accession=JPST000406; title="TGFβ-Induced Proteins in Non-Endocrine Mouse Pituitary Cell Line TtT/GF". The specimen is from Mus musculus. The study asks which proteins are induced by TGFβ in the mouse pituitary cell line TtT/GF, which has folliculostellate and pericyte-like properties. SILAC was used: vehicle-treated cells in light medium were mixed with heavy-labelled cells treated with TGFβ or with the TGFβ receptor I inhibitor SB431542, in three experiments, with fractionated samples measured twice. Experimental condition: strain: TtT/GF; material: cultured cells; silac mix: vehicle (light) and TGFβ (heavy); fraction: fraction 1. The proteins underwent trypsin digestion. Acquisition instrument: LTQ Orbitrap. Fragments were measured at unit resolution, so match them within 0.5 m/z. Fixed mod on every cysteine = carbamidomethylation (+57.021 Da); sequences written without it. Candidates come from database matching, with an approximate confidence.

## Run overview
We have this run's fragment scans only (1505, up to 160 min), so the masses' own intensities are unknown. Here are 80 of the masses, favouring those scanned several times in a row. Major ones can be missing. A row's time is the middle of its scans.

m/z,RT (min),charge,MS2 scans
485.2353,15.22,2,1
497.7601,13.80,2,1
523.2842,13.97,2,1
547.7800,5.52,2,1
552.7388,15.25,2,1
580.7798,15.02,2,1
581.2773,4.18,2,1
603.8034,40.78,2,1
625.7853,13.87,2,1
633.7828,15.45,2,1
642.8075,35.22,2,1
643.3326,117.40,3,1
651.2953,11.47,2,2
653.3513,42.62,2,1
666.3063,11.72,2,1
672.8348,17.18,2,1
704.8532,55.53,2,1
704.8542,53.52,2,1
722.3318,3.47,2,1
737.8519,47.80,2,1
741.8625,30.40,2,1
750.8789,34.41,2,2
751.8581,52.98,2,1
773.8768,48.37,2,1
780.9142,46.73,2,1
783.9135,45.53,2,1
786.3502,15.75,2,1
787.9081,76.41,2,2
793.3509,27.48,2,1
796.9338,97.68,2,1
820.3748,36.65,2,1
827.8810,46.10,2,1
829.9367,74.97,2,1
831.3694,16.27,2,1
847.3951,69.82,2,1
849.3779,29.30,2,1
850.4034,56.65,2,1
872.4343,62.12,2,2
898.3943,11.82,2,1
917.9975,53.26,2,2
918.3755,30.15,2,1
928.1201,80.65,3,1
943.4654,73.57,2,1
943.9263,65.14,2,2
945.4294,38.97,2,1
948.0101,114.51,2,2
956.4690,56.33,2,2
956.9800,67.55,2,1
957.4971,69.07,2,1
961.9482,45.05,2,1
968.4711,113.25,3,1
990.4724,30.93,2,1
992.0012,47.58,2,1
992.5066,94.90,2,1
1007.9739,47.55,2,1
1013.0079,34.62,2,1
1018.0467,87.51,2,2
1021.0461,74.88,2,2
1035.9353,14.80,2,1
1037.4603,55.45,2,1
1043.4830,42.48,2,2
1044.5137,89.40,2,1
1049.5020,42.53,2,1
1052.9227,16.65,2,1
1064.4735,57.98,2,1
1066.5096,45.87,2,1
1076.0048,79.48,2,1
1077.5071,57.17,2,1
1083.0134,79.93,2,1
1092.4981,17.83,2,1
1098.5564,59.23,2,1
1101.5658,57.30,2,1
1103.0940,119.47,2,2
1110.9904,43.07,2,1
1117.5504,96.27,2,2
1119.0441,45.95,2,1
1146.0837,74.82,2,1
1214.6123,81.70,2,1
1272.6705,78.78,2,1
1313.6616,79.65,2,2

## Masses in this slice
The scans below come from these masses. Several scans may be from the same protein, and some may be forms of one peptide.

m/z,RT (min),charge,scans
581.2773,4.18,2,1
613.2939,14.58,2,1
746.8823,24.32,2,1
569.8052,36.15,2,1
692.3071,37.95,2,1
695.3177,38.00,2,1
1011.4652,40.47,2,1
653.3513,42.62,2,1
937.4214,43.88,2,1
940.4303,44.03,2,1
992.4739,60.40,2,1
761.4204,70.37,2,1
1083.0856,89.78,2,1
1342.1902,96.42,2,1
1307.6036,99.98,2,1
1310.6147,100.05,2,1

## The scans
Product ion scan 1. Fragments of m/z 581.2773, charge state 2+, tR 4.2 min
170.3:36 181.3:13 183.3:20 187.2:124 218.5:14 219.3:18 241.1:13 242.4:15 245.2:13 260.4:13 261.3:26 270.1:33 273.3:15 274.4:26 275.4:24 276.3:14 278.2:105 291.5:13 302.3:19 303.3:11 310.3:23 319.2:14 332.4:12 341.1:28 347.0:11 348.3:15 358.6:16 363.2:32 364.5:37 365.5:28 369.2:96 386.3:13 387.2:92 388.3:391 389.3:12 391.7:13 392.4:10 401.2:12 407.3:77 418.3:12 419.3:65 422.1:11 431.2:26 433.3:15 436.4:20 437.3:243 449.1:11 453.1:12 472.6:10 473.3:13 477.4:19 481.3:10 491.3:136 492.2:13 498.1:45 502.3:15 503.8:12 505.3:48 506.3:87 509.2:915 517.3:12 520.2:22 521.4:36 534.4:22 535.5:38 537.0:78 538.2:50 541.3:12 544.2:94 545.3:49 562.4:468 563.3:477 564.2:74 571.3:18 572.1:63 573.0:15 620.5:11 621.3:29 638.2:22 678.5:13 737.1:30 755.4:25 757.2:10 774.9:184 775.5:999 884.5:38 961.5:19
Peak identities:
- 278.2: y2 +PR(+6.02)
- 407.3: y3 +E
- 506.3: y4 +V
- 621.3: y5 +D
- 775.5: y7 +PG
- 388.3: y7^2+
- 387.2: b4
- 755.4: b8
- 884.5: b9 +E
- 261.3: y2-17
- 369.2: b4-18
Proposed peptide: EAGEPGDVEPR(+6.02)
Match confidence: 99%
Next best: none found
Protein: Ras GTPase-activating protein-binding protein 1 (G3bp1, P97855)

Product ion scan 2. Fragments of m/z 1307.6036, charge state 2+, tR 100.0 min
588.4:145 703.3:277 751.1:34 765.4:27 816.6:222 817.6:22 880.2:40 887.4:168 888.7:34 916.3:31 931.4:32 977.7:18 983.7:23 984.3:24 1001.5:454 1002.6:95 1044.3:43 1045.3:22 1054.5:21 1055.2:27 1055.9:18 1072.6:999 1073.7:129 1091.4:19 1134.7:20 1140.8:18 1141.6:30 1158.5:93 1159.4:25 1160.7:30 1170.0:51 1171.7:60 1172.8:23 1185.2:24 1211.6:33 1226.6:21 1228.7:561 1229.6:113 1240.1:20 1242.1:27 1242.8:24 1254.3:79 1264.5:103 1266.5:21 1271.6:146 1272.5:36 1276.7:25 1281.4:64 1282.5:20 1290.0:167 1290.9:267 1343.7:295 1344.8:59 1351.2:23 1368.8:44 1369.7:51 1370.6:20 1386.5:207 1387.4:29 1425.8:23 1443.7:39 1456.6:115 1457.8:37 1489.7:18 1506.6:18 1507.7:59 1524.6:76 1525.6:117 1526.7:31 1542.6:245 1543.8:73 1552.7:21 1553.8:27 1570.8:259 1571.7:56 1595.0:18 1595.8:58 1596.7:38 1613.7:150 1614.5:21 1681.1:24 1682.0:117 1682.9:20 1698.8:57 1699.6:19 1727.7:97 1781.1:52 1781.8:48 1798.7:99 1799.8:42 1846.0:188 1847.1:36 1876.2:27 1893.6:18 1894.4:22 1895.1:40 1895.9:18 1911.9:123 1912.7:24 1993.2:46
Peak identities:
- 588.4: y5
- 703.3: y6 +D
- 816.6: y7 +L
- 887.4: y8 +A
- 1001.5: y9 +N
- 1072.6: y10 +A
- 1171.7: y11 +V
- 1228.7: y12 +G
- 1343.7: y13 +D
- 1456.6: y14 +L
- 1570.8: y15 +N
- 1698.8: y16 +Q
- 1846.0: y17 +F
- 916.3: b7
- 1044.3: b8 +Q
- 1158.5: b9 +N
- 1271.6: b10 +L
- 1386.5: b11 +D
- 1443.7: b12 +G
- 1542.6: b13 +V
- 1613.7: b14 +A
- 1727.7: b15 +N
- 1798.7: b16 +A
- 1911.9: b17 +L
- 1211.6: y12-17
- 1553.8: y15-17
- 1141.6: b9-17
- 1369.7: b11-17
- 1425.8: b12-18
- 1524.6: b13-18
- 1525.6: b13-17
- 1595.8: b14-18
- 817.6: y7 isotope
- 1002.6: y9 isotope
- 1045.3: b8 isotope
- 1073.7: y10 isotope
- 1159.4: b9 isotope
- 1172.8: y11 isotope
- 1229.6: y12 isotope
- 1272.5: b10 isotope
- 1344.8: y13 isotope
- 1370.6: b11-17 isotope
- 1387.4: b11 isotope
- 1457.8: y14 isotope
- 1526.7: b13-17 isotope
- 1543.8: b13 isotope
- 1571.7: y15 isotope
- 1614.5: b14 isotope
- 1799.8: b16 isotope
- 1847.1: y17 isotope
Proposed peptide: IYDDDFFQNLDGVANALDNIDAR
Match confidence: 99%
Next best: none found
Protein: Ubiquitin-like modifier-activating enzyme 1 (Uba1, Q02053)

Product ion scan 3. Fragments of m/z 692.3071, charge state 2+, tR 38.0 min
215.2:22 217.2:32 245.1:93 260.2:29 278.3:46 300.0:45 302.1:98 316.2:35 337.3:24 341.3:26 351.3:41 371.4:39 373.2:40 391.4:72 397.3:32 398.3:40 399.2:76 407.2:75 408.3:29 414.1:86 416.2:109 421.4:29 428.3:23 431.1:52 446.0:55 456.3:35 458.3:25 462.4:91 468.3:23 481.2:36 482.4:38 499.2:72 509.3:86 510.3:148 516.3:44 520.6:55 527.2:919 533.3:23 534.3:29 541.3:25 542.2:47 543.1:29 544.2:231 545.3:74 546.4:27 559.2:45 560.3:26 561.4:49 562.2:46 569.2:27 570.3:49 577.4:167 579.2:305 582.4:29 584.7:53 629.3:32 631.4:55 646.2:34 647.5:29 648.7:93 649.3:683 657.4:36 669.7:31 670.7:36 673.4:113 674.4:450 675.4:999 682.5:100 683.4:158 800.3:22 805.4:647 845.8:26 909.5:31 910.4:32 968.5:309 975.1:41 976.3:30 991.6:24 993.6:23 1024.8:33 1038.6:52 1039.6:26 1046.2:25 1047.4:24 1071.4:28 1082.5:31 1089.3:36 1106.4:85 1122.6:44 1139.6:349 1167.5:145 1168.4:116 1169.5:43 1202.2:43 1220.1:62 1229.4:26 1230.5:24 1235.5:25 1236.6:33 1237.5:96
Peak identities:
- 278.3: y2 +MK
- 391.4: y3 +L
- 462.4: y4 +A
- 577.4: y5 +D
- 805.4: y7 +LD
- 968.5: y8 +Y
- 1082.5: y9 +N
- 1139.6: y10 +G
- 245.1: b2 +DE
- 302.1: b3 +G
- 416.2: b4 +N
- 579.2: b5 +Y
- 1106.4: b10
- 1237.5: b11 +M
- 674.4: b6-18
- 675.4: y6-17 or b6-17
- 683.4: parent-18^2+
Proposed peptide: DEGNYLDDALMK
Match confidence: 99%
Next best: none found
Protein: Annexin A4 (Anxa4, P97429)

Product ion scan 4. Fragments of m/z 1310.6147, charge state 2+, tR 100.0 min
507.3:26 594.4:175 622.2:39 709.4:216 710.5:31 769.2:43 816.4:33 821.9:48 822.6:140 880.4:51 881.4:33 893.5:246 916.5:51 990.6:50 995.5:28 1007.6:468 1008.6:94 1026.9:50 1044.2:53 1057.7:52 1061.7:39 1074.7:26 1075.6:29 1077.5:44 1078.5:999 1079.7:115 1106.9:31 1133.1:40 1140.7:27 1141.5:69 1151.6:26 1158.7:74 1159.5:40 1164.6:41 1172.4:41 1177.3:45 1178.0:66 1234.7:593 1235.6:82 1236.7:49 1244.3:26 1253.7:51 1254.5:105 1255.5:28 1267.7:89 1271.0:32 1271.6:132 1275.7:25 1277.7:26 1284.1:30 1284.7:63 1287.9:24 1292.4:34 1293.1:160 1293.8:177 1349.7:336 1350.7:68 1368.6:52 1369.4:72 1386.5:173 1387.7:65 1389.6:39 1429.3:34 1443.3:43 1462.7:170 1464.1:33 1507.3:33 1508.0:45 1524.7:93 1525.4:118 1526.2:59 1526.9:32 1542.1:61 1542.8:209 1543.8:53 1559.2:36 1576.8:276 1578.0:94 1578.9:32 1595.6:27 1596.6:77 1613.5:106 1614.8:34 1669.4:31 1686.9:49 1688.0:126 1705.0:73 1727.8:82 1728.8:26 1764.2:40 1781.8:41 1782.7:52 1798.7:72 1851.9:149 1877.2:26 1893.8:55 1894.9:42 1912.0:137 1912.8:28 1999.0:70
Relative to scan 2, this peptide measures about 6.02 Da heavier. Recurring here: scan 2's b7, b10, b11, b13, b15, b16 and b17. Moved by the same mass: that scan's y5 to 594.4, y6 to 709.4, y7 to 822.6, y8 to 893.5, y9 to 1007.6.
Peak identities:
- 594.4: y5
- 709.4: y6 +D
- 822.6: y7 +L
- 893.5: y8 +A
- 1007.6: y9 +N
- 1078.5: y10 +A
- 1234.7: y12 +GV
- 1349.7: y13 +D
- 1462.7: y14 +L
- 1576.8: y15 +N
- 1705.0: y16 +Q
- 1851.9: y17 +F
- 1999.0: y18 +F
- 507.3: b4
- 622.2: b5 +D
- 769.2: b6 +F
- 916.5: b7 +F
- 1271.6: b10 +QNL
- 1386.5: b11 +D
- 1542.8: b13 +GV
- 1727.8: b15 +AN
- 1798.7: b16 +A
- 1912.0: b17 +L
- 990.6: y9-17
- 1686.9: y16-18
- 1141.5: b9-17
- 1253.7: b10-18
- 1254.5: b10-17
- 1368.6: b11-18
- 1524.7: b13-18
- 1596.6: b14-17
- 1781.8: b16-17
- 710.5: y6 isotope
- 1008.6: y9 isotope
- 1079.7: y10 isotope
- 1235.6: y12 isotope
- 1255.5: b10-17 isotope
- 1350.7: y13 isotope
- 1387.7: b11 isotope
- 1543.8: b13 isotope
- 1578.0: y15 isotope
- 1728.8: b15 isotope
- 1782.7: b16-17 isotope
- 1912.8: b17 isotope
Proposed peptide: IYDDDFFQNLDGVANALDNIDAR(+6.02)
Match confidence: 99%
Next best: none found
Protein: Ubiquitin-like modifier-activating enzyme 1 (Uba1, Q02053)

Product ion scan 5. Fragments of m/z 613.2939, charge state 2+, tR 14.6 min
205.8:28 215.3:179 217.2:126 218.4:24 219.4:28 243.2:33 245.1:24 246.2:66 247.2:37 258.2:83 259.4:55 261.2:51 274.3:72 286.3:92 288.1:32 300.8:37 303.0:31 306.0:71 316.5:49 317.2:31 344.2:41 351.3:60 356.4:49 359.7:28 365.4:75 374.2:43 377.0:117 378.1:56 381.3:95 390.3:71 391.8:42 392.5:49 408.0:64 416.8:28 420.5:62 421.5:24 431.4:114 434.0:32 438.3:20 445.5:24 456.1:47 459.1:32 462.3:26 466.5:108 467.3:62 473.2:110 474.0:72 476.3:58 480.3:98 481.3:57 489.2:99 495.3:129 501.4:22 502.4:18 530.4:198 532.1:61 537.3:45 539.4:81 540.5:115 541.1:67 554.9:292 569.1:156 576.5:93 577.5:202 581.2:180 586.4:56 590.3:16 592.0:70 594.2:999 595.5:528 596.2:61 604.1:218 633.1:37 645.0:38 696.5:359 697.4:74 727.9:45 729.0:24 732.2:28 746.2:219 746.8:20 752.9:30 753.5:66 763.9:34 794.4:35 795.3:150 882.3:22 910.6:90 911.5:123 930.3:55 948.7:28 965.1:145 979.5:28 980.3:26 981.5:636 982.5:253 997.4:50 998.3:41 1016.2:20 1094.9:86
Peak identities:
- 365.4: y3 +SPR(+6.02)
- 480.3: y4 +D
- 581.2: y5 +T
- 696.5: y6 +D
- 795.3: y7 +V
- 910.6: y8 +D
- 981.5: y9 +A
- 245.1: b2 +MI
- 431.4: b4 +AD
- 530.4: b5 +V
- 746.2: b7 +DT
- 261.2: y2-17
- 462.3: y4-18
- 930.3: b9-18
- 217.2: a2
- 288.1: a3
- 604.1: parent-18^2+
- 697.4: y6 isotope
- 982.5: y9 isotope
Proposed peptide: MIADVDTDSPR(+6.02)
Match confidence: 99%
Next best: none found
Protein: Apoptosis regulator BAX (Bax, Q07813)

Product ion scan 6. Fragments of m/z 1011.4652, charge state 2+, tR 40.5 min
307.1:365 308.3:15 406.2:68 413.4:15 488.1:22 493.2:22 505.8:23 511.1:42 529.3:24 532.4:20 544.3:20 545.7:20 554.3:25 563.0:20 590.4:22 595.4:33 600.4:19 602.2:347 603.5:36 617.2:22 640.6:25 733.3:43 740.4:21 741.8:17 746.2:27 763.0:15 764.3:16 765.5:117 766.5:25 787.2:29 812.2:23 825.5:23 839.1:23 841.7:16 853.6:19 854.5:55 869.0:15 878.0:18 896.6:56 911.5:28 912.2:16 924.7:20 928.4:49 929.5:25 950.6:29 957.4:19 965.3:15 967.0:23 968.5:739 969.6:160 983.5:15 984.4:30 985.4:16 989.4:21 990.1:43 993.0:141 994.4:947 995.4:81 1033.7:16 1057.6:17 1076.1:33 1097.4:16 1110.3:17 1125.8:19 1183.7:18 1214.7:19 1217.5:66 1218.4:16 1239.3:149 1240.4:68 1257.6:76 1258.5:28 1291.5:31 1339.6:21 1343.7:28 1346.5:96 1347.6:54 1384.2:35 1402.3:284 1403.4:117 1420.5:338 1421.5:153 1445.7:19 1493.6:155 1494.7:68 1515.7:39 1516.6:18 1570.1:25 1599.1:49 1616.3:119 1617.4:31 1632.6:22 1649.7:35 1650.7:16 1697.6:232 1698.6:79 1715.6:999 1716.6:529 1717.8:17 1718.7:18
Peak identities:
- 307.1: y3 +PGK(+6.02)
- 406.2: y4 +V
- 602.2: y6 +PV
- 765.5: y7 +Y
- 928.4: y8 +Y
- 1217.5: y10 +CE
- 1346.5: y11 +E
- 1493.6: y12 +F
- 1649.7: y14 +GV
- 825.5: y14^2+
- 1257.6: b11
- 1420.5: b12 +Y
- 1616.3: b14 +PV
- 1715.6: b15 +V
- 1632.6: y14-17
- 511.1: b6-18
- 787.2: b8-18
- 1239.3: b11-18
- 1402.3: b12-18
- 1697.6: b15-18
- 766.5: y7 isotope
- 929.5: y8 isotope
- 1218.4: y10 isotope
- 1240.4: b11-18 isotope
- 1258.5: b11 isotope
- 1347.6: y11 isotope
- 1403.4: b12-18 isotope
- 1421.5: b12 isotope
- 1494.7: y12 isotope
- 1617.4: b14 isotope
- 1650.7: y14 isotope
- 1698.6: b15-18 isotope
- 1716.6: b15 isotope
Proposed peptide: EAGDGVFECEYYPVVPGK(+6.02)
Match confidence: 99%
Next best: none found
Protein: Filamin-C (Flnc, Q8VHX6)

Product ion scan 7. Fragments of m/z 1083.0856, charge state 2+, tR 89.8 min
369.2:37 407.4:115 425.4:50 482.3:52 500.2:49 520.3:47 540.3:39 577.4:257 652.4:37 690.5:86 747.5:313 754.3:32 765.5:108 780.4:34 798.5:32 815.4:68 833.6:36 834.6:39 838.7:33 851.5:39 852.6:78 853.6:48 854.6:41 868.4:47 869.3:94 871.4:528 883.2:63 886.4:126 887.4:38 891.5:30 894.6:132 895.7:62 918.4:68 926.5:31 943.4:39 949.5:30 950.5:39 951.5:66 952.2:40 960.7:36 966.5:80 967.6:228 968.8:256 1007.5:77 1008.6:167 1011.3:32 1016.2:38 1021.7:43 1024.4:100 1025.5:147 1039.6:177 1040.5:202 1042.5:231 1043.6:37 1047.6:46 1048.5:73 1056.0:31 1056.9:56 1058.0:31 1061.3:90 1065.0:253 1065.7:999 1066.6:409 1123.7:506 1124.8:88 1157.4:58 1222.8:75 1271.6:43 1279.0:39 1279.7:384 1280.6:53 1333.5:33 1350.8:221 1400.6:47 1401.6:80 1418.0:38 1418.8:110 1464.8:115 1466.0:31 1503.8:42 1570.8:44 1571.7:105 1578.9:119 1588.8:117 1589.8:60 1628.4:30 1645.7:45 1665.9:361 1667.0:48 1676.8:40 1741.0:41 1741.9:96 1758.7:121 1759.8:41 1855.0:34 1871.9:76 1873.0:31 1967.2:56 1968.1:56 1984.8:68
Peak identities:
- 407.4: y3 +LLR(+6.02)
- 520.3: y4 +L
- 577.4: y5 +G
- 690.5: y6 +L
- 747.5: y7 +G
- 894.6: y8 +F
- 1008.6: y9 +N
- 1123.7: y10 +D
- 1222.8: y11 +V
- 1279.7: y12 +G
- 1350.8: y13 +A
- 1464.8: y14 +N
- 1578.9: y15 +N
- 1665.9: y16 +S
- 833.6: y16^2+
- 500.2: b5
- 815.4: b8 +SNN
- 886.4: b9 +A
- 943.4: b10 +G
- 1042.5: b11 +V
- 1157.4: b12 +D
- 1271.6: b13 +N
- 1418.8: b14 +F
- 1588.8: b16 +GL
- 1645.7: b17 +G
- 1758.7: b18 +L
- 1871.9: b19 +L
- 482.3: b5-18
- 798.5: b8-17
- 868.4: b9-18
- 869.3: b9-17
- 926.5: b10-17
- 1024.4: b11-18
- 1025.5: b11-17
- 1400.6: b14-18
- 1401.6: b14-17
- 1570.8: b16-18
- 1571.7: b16-17
- 1741.9: b18-17
- 1855.0: b19-17
- 887.4: b9 isotope
- 895.7: y8 isotope
- 1043.6: b11 isotope
- 1124.8: y10 isotope
- 1280.6: y12 isotope
- 1466.0: y14 isotope
- 1589.8: b16 isotope
- 1667.0: y16 isotope
- 1759.8: b18 isotope
- 1873.0: b19 isotope
Proposed peptide: DLTAVSNNAGVDNFGLGLLLR(+6.02)
Match confidence: 99%
Next best: none found
Protein: Succinyl-CoA:3-ketoacid coenzyme A transferase 1, mitochondrial (Oxct1, Q9D0K2)

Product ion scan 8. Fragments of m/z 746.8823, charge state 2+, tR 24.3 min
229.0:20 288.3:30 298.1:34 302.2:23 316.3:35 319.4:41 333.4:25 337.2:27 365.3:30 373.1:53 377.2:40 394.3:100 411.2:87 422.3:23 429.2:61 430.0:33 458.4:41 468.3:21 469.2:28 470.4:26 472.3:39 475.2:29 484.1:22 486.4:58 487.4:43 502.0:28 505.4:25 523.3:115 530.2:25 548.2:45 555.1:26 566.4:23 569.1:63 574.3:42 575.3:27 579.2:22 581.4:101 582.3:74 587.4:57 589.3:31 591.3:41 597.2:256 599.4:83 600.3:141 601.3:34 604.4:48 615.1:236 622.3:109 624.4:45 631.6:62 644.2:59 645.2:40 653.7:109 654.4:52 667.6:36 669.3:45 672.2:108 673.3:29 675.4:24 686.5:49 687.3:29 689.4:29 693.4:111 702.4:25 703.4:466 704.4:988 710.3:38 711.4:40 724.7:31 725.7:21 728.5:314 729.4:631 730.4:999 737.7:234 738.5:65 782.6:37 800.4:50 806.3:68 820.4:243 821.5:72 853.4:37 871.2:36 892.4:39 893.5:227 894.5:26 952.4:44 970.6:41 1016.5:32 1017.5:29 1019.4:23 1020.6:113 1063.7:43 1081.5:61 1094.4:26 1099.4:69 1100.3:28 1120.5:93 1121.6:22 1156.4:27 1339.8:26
Peak identities:
- 337.2: y3 +PSK(+6.02)
- 394.3: y4 +G
- 523.3: y5 +E
- 622.3: y6 +V
- 693.4: y7 +A
- 893.5: y9 +SL
- 1063.7: y11 +GL
- 1120.5: y12 +G
- 653.7: y14^2+ +GE
- 373.1: b4
- 600.3: b7 +GGL
- 800.4: b9 +SL
- 970.6: b11 +AV
- 1099.4: b12 +E
- 1156.4: b13 +G
- 377.2: y4-17
- 675.4: y7-18
- 469.2: b6-18
- 669.3: b8-18
- 853.4: b10-18
- 952.4: b11-18
- 1081.5: b12-18
- 737.7: parent-18^2+
- 601.3: b7 isotope
- 894.5: y9 isotope
- 1100.3: b12 isotope
- 1121.6: y12 isotope
Proposed peptide: DAGEGGLSLAVEGPSK(+6.02)
Match confidence: 99%
Next best: none found
Protein: Filamin-C (Flnc, Q8VHX6)

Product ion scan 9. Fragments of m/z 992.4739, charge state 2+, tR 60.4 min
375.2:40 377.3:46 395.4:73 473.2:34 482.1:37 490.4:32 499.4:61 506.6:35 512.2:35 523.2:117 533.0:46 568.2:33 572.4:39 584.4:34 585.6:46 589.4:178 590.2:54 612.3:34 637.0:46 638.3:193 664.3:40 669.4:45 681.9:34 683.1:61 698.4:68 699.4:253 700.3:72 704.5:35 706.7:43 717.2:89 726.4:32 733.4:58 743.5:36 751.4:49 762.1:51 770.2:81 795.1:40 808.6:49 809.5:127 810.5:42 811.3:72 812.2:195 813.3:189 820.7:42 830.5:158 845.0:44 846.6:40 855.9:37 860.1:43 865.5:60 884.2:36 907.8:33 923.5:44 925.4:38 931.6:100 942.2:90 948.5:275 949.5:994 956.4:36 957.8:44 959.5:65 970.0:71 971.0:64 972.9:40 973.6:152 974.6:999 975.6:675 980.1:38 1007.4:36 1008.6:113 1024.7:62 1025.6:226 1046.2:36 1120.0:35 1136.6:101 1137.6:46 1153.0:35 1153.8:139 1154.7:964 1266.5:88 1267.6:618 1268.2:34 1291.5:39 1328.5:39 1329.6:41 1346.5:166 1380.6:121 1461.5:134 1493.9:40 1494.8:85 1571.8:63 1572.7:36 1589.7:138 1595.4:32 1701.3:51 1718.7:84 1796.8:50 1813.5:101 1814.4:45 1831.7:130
Peak identities:
- 395.4: y3 +ELK(+6.02)
- 523.2: y4 +Q
- 638.3: y5 +D
- 751.4: y6 +L
- 865.5: y7 +N
- 1025.6: y8 +C
- 1154.7: y9 +E
- 1267.6: y10 +I
- 1380.6: y11 +L
- 1494.8: y12 +N
- 855.9: y14^2+ +DT
- 717.2: b6
- 830.5: b7 +I
- 959.5: b8 +E
- 1346.5: b11 +CNL
- 1461.5: b12 +D
- 1589.7: b13 +Q
- 1718.7: b14 +E
- 1831.7: b15 +L
- 733.4: y6-18
- 1007.4: y8-18
- 1136.6: y9-18
- 699.4: b6-18
- 812.2: b7-18
- 942.2: b8-17
- 1328.5: b11-18
- 1329.6: b11-17
- 1571.8: b13-18
Proposed peptide: SWDTNLIECNLDQELK(+6.02)
Match confidence: 99%
Next best: none found
Protein: Microtubule-associated protein 1B (Map1b, P14873)

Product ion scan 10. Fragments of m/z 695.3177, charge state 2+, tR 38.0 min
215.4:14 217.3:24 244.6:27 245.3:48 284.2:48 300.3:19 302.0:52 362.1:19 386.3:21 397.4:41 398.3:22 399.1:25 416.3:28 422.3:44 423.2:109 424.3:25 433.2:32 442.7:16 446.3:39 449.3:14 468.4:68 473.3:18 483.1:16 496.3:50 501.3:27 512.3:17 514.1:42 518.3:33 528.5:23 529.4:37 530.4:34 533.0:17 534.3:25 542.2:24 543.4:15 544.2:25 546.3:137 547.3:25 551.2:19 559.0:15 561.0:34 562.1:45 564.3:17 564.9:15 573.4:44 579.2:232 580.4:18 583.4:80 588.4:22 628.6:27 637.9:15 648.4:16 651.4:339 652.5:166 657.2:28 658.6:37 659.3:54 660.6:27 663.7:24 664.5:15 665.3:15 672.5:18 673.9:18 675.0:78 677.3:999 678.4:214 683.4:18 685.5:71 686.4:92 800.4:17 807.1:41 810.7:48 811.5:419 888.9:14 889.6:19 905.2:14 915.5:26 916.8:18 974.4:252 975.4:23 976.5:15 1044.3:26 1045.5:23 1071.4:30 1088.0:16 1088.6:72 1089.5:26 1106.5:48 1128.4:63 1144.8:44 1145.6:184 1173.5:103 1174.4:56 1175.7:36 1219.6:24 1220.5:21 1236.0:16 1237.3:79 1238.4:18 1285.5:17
Against scan 3, this peptide measures about 6.02 Da heavier. Shared peaks include scan 3's b3, b4, b5 and b10. Shifted by that mass: that scan's y4 to 468.4, y5 to 583.4, y7 to 811.5, y8 to 974.4, y10 to 1145.6.
Peak identities:
- 468.4: y4
- 583.4: y5 +D
- 811.5: y7 +LD
- 974.4: y8 +Y
- 1145.6: y10 +GN
- 302.0: b3 +DEG
- 416.3: b4 +N
- 579.2: b5 +Y
- 1106.5: b10
- 399.1: b4-17
- 562.1: b5-17
- 1219.6: b11-18
- 686.4: parent-18^2+
- 580.4: b5 isotope
Proposed peptide: DEGNYLDDALMK(+6.02)
Match confidence: 99%
Next best: none found
Protein: Annexin A4 (Anxa4, P97429)

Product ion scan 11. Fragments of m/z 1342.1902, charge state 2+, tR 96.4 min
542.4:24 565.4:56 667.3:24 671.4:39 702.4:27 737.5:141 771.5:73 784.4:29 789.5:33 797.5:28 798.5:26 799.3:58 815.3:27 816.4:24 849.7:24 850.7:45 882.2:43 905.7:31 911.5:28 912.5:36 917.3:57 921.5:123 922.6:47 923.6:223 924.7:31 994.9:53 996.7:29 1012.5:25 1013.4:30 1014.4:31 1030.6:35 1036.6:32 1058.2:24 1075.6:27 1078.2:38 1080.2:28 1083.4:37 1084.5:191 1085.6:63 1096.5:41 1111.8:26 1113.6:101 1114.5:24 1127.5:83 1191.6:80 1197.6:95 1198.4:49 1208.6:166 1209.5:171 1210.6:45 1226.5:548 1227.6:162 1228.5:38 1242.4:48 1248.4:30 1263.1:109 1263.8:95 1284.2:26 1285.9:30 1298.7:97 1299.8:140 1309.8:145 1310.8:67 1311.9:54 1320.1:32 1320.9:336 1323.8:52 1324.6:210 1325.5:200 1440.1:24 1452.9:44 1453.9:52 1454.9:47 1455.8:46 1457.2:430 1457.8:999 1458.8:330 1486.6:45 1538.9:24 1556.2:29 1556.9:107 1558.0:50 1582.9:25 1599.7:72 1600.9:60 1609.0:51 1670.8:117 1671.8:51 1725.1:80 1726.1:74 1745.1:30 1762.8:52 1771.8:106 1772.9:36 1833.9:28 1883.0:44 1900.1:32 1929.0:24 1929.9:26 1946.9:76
Peak identities:
- 565.4: y5
- 737.5: y7 +GD
- 921.5: y9 +AI
- 1084.5: y10 +Y
- 1197.6: y11 +I
- 1457.8: y13 +PY
- 1556.9: y14 +V
- 1670.8: y15 +N
- 1771.8: y16 +T
- 1900.1: y17 +Q
- 784.4: b7
- 912.5: b8 +Q
- 1013.4: b9 +T
- 1127.5: b10 +N
- 1226.5: b11 +V
- 1486.6: b13 +PY
- 1599.7: b14 +I
- 1762.8: b15 +Y
- 1833.9: b16 +A
- 1946.9: b17 +I
- 1883.0: y17-17
- 1208.6: b11-18
- 1209.5: b11-17
- 922.6: y9 isotope
- 1085.6: y10 isotope
- 1210.6: b11-17 isotope
- 1227.6: b11 isotope
- 1458.8: y13 isotope
- 1558.0: y14 isotope
- 1600.9: b14 isotope
- 1671.8: y15 isotope
- 1772.9: y16 isotope
Proposed peptide: IPVTDEEQTNVPYIYAIGDILEGK(+6.02)
Match confidence: 99%
Next best: none found
Protein: Thioredoxin reductase 1, cytoplasmic (Txnrd1, Q9JMH6)

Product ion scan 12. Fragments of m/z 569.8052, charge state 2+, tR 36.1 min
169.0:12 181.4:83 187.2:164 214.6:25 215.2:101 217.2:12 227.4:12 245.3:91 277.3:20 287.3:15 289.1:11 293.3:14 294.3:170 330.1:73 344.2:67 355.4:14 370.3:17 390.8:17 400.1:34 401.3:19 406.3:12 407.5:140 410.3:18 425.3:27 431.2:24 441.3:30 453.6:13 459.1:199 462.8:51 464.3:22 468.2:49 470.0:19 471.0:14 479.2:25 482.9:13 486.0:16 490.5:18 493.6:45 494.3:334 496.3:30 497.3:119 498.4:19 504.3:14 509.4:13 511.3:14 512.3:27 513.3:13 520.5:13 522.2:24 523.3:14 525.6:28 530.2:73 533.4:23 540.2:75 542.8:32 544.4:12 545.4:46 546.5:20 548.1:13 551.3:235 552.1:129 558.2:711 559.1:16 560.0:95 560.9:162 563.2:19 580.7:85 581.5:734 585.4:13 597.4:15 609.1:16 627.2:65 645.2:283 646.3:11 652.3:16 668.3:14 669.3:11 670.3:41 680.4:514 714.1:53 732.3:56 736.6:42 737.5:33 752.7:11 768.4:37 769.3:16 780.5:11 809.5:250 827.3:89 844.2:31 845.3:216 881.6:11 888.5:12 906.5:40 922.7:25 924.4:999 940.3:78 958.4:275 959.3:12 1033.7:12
Peak identities:
- 181.4: y1 +R(+6.02)
- 294.3: y2 +L
- 407.5: y3 +L
- 494.3: y4 +S
- 581.5: y5 +S
- 680.4: y6 +V
- 809.5: y7 +E
- 924.4: y8 +D
- 462.8: y8^2+
- 512.3: y9^2+ +V
- 215.2: b2 +DV
- 330.1: b3 +D
- 459.1: b4 +E
- 558.2: b5 +V
- 645.2: b6 +S
- 732.3: b7 +S
- 845.3: b8 +L
- 958.4: b9 +L
- 906.5: y8-18
- 540.2: b5-18
- 627.2: b6-18
- 714.1: b7-18
- 827.3: b8-18
- 940.3: b9-18
- 187.2: a2
- 431.2: a4
- 560.9: parent-18^2+
- 559.1: b5 isotope
- 646.3: b6 isotope
- 959.3: b9 isotope
Proposed peptide: DVDEVSSLLR(+6.02)
Match confidence: 99%
Next best: none found
Protein: T-complex protein 1 subunit theta (Cct8, P42932)

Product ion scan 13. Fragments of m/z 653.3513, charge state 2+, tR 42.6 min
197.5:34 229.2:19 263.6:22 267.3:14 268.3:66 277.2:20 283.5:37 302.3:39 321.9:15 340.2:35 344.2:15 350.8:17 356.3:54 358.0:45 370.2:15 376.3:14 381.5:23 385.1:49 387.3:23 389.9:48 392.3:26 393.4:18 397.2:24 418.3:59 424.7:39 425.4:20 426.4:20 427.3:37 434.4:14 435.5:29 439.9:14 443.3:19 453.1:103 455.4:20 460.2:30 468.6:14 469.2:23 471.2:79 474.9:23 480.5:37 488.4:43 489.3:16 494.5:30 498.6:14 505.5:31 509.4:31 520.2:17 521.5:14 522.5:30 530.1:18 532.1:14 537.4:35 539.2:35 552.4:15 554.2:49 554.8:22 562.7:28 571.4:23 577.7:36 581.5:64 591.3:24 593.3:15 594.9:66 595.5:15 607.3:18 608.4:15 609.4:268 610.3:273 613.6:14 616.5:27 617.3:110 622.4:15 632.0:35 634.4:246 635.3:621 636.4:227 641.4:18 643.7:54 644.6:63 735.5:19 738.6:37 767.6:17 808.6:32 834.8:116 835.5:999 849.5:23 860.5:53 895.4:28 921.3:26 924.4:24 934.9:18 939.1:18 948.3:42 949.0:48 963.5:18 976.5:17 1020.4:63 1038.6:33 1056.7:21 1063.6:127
Peak identities:
- 268.3: y2 +SR(+6.02)
- 480.5: y4 +LV
- 609.4: y5 +E
- 738.6: y6 +E
- 835.5: y7 +P
- 1063.6: y9 +DL
- 471.2: b4
- 1038.6: b9
- 591.3: y5-18
- 340.2: b3-18
Proposed peptide: ELDLPEELVSR(+6.02)
Match confidence: 99%
Next best: none found
Protein: GMP synthase [glutamine-hydrolyzing] (Gmps, Q3THK7)

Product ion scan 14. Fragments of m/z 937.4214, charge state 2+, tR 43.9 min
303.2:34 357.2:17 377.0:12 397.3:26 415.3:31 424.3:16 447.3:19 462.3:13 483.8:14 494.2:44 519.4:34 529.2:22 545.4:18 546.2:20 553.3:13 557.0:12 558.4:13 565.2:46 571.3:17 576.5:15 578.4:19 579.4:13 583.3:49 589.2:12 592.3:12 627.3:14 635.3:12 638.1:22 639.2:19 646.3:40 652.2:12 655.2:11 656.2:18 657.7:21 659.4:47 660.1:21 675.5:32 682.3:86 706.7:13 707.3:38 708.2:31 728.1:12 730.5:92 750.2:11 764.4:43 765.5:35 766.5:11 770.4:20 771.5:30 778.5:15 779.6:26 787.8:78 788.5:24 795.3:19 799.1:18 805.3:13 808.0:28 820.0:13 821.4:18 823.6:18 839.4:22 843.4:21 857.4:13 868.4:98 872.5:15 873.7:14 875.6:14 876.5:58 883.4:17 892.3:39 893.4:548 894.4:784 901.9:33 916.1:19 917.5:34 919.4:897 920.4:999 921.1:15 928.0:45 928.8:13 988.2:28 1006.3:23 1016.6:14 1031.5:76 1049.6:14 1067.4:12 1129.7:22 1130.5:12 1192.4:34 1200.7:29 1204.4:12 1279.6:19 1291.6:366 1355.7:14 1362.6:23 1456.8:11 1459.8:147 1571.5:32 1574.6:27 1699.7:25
Peak identities:
- 303.2: y2 +QR
- 519.4: y4 +TD
- 682.3: y5 +Y
- 868.4: y6 +W
- 1031.5: y7 +Y
- 1291.6: y9 +PY
- 646.3: y9^2+
- 1362.6: y10 +A
- 1459.8: y11 +P
- 730.5: y11^2+
- 1574.6: y12 +D
- 787.8: y12^2+
- 415.3: b4
- 583.3: b6 +PA
- 843.4: b8 +PY
- 1006.3: b9 +Y
- 1571.5: b13
- 1699.7: b14 +Q
- 397.3: b4-18
- 494.2: b5-18
- 565.2: b6-18
Proposed peptide: EGIDPAPYYWYTDQR
Match confidence: 99%
Next best: none found
Protein: Asparagine--tRNA ligase, cytoplasmic (Nars1, Q8BP47)

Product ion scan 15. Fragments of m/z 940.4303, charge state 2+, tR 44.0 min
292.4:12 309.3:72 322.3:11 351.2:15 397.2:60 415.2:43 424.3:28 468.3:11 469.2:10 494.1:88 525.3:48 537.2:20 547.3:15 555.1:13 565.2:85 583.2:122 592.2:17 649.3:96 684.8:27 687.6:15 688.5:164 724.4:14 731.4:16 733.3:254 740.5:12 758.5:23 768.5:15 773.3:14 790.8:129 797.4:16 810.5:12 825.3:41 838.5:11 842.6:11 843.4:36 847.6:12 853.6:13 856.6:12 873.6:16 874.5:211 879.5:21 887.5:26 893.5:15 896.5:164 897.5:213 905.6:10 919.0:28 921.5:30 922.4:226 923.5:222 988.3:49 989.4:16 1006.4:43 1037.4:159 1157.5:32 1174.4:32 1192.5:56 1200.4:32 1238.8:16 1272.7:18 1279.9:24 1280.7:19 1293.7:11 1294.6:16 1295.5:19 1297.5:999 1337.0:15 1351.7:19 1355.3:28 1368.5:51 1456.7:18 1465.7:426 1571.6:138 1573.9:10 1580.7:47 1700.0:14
Compared with scan 14, this peptide measures about 6.02 Da heavier. Shared peaks include scan 14's b4, b6, b8, b9 and b13. Shifted by that mass: scan 14's y2 to 309.3, y4 to 525.3, y5 to 688.5, y6 to 874.5, y7 to 1037.4.
Peak identities:
- 309.3: y2 +QR(+6.02)
- 424.3: y3 +D
- 525.3: y4 +T
- 688.5: y5 +Y
- 874.5: y6 +W
- 1037.4: y7 +Y
- 1200.4: y8 +Y
- 1297.5: y9 +P
- 649.3: y9^2+
- 1368.5: y10 +A
- 684.8: y10^2+
- 1465.7: y11 +P
- 733.3: y11^2+
- 1580.7: y12 +D
- 790.8: y12^2+
- 415.2: b4
- 583.2: b6 +PA
- 843.4: b8 +PY
- 1006.4: b9 +Y
- 1192.5: b10 +W
- 1355.3: b11 +Y
- 1571.6: b13 +TD
- 397.2: b4-18
- 494.1: b5-18
- 565.2: b6-18
- 825.3: b8-18
- 988.3: b9-18
- 1174.4: b10-18
- 989.4: b9-18 isotope
Proposed peptide: EGIDPAPYYWYTDQR(+6.02)
Match confidence: 99%
Next best: none found
Protein: Asparagine--tRNA ligase, cytoplasmic (Nars1, Q8BP47)

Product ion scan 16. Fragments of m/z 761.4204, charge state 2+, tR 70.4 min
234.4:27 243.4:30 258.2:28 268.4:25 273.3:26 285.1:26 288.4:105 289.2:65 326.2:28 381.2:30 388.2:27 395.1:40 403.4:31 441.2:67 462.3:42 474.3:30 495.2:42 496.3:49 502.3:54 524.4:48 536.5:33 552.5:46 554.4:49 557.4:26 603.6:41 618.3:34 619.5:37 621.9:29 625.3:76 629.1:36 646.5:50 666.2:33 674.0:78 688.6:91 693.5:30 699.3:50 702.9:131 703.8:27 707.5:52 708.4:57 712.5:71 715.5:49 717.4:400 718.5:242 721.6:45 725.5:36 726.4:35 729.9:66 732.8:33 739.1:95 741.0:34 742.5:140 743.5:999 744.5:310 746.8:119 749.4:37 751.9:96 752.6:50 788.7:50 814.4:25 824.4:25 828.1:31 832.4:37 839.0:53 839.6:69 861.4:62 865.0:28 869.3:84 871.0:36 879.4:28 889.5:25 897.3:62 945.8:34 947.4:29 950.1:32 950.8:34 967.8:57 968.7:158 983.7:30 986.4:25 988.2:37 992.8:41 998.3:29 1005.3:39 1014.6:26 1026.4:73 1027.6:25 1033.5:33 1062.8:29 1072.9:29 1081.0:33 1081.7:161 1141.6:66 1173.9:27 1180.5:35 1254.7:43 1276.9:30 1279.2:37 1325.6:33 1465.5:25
Peak identities:
- 381.2: y3 +IDK(+6.02)
- 496.3: y4 +D
- 625.3: y5 +E
- 968.7: y8 +ETL
- 1081.7: y9 +L
- 441.2: b4
- 554.4: b5 +L
- 1026.4: b9
- 1141.6: b10 +D
- 1254.7: b11 +I
- 879.4: b8-18
- 1027.6: b9 isotope
Proposed peptide: EIVVLETLEDIDK(+6.02)
Match confidence: 90%
Next best: none found
Protein: Reticulocalbin-1 (Rcn1, Q05186)

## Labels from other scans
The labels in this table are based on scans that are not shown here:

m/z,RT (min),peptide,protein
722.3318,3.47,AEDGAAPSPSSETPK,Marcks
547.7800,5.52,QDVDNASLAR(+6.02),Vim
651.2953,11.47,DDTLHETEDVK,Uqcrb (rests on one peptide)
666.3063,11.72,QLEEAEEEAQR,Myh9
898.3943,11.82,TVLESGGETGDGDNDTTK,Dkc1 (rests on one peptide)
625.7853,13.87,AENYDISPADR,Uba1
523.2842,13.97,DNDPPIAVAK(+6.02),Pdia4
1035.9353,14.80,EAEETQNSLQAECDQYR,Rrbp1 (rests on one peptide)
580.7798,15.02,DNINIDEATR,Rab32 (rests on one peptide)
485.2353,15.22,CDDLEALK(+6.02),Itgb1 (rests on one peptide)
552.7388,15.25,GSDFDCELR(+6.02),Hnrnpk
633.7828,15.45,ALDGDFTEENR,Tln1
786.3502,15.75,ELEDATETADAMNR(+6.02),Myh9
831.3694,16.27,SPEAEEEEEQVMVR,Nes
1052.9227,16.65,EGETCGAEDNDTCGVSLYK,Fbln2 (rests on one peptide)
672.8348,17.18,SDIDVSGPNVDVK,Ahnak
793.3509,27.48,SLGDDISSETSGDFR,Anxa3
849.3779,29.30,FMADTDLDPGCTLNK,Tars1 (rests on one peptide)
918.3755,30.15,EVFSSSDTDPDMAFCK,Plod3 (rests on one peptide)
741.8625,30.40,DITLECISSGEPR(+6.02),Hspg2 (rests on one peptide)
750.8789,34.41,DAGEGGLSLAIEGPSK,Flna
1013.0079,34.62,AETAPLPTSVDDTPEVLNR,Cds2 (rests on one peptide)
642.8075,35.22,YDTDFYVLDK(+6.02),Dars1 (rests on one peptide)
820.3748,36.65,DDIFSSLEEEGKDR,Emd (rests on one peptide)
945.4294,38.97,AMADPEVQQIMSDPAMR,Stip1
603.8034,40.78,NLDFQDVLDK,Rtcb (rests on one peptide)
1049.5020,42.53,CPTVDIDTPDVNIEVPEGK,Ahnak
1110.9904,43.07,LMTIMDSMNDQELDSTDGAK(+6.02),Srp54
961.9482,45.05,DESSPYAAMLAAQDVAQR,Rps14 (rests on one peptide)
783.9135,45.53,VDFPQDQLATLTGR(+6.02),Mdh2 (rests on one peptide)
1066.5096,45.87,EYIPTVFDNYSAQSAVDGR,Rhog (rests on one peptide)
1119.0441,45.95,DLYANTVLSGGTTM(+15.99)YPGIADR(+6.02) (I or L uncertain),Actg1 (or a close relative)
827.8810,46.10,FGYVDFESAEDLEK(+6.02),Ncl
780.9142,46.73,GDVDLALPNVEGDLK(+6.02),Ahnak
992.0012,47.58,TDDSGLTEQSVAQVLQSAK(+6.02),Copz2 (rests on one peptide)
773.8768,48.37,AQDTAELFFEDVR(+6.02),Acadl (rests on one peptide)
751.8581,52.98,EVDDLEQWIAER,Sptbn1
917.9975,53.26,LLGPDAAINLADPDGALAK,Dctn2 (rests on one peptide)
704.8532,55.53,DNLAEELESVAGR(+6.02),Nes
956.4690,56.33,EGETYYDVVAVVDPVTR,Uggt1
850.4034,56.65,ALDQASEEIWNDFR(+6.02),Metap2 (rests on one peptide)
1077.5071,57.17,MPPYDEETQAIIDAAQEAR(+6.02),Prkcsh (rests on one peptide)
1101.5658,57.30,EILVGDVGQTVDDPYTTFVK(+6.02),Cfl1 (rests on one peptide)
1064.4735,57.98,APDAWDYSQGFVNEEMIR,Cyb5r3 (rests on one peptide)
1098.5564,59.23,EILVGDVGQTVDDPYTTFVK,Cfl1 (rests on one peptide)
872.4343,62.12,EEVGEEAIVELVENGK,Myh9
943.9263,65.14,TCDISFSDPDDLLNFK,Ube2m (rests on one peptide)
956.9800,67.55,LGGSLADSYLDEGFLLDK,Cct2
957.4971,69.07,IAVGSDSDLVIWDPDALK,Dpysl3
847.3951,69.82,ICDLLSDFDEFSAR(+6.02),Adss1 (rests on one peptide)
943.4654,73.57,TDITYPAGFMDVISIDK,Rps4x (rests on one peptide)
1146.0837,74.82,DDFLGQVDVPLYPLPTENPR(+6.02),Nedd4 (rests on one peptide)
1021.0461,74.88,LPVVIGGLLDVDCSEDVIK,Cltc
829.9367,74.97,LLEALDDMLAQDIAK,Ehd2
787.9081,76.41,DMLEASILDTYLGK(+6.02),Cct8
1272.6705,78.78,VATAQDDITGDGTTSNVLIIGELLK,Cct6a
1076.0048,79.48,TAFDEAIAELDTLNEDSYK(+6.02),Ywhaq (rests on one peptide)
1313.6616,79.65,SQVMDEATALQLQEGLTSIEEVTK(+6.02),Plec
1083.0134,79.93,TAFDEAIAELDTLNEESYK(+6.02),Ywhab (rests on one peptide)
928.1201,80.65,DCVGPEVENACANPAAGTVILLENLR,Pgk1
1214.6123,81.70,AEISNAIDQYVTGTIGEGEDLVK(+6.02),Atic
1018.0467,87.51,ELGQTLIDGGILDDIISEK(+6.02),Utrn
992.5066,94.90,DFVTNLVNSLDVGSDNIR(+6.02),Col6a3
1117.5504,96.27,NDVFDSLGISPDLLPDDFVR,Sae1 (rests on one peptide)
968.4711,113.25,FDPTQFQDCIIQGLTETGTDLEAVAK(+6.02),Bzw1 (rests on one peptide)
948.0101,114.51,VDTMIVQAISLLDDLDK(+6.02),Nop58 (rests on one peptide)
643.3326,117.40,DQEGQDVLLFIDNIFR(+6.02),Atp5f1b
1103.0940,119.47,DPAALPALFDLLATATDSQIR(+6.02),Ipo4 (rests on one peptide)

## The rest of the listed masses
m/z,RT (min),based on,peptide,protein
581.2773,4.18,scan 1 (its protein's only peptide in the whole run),EAGEPGDVEPR(+6.02),G3bp1 (rests on one peptide)
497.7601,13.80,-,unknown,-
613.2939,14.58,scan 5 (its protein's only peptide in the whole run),MIADVDTDSPR(+6.02),Bax (rests on one peptide)
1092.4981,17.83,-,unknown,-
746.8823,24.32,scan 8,DAGEGGLSLAVEGPSK(+6.02),Flnc
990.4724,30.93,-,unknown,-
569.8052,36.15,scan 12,DVDEVSSLLR(+6.02),Cct8
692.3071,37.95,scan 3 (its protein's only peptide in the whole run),DEGNYLDDALMK,Anxa4 (rests on one peptide)
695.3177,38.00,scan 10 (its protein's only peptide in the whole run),DEGNYLDDALMK(+6.02),Anxa4 (rests on one peptide)
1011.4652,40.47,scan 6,EAGDGVFECEYYPVVPGK(+6.02),Flnc
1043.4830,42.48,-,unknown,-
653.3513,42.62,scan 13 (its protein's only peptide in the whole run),ELDLPEELVSR(+6.02),Gmps (rests on one peptide)
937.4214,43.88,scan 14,EGIDPAPYYWYTDQR,Nars1
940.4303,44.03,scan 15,EGIDPAPYYWYTDQR(+6.02),Nars1
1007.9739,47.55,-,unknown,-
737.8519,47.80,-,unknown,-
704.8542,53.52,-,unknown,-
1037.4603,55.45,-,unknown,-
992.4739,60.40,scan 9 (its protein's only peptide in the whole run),SWDTNLIECNLDQELK(+6.02),Map1b (rests on one peptide)
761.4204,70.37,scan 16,EIVVLETLEDIDK(+6.02),Rcn1
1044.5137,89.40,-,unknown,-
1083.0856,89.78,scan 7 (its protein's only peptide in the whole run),DLTAVSNNAGVDNFGLGLLLR(+6.02),Oxct1 (rests on one peptide)
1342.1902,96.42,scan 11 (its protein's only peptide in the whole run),IPVTDEEQTNVPYIYAIGDILEGK(+6.02),Txnrd1 (rests on one peptide)
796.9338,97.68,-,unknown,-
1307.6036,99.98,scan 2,IYDDDFFQNLDGVANALDNIDAR,Uba1
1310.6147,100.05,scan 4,IYDDDFFQNLDGVANALDNIDAR(+6.02),Uba1

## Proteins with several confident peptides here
- Scans 6 and 8: 2 peptides of Filamin-C (Flnc, Q8VHX6). These scans cover residues 528-545 and 1887-1902 of its 2726 residues.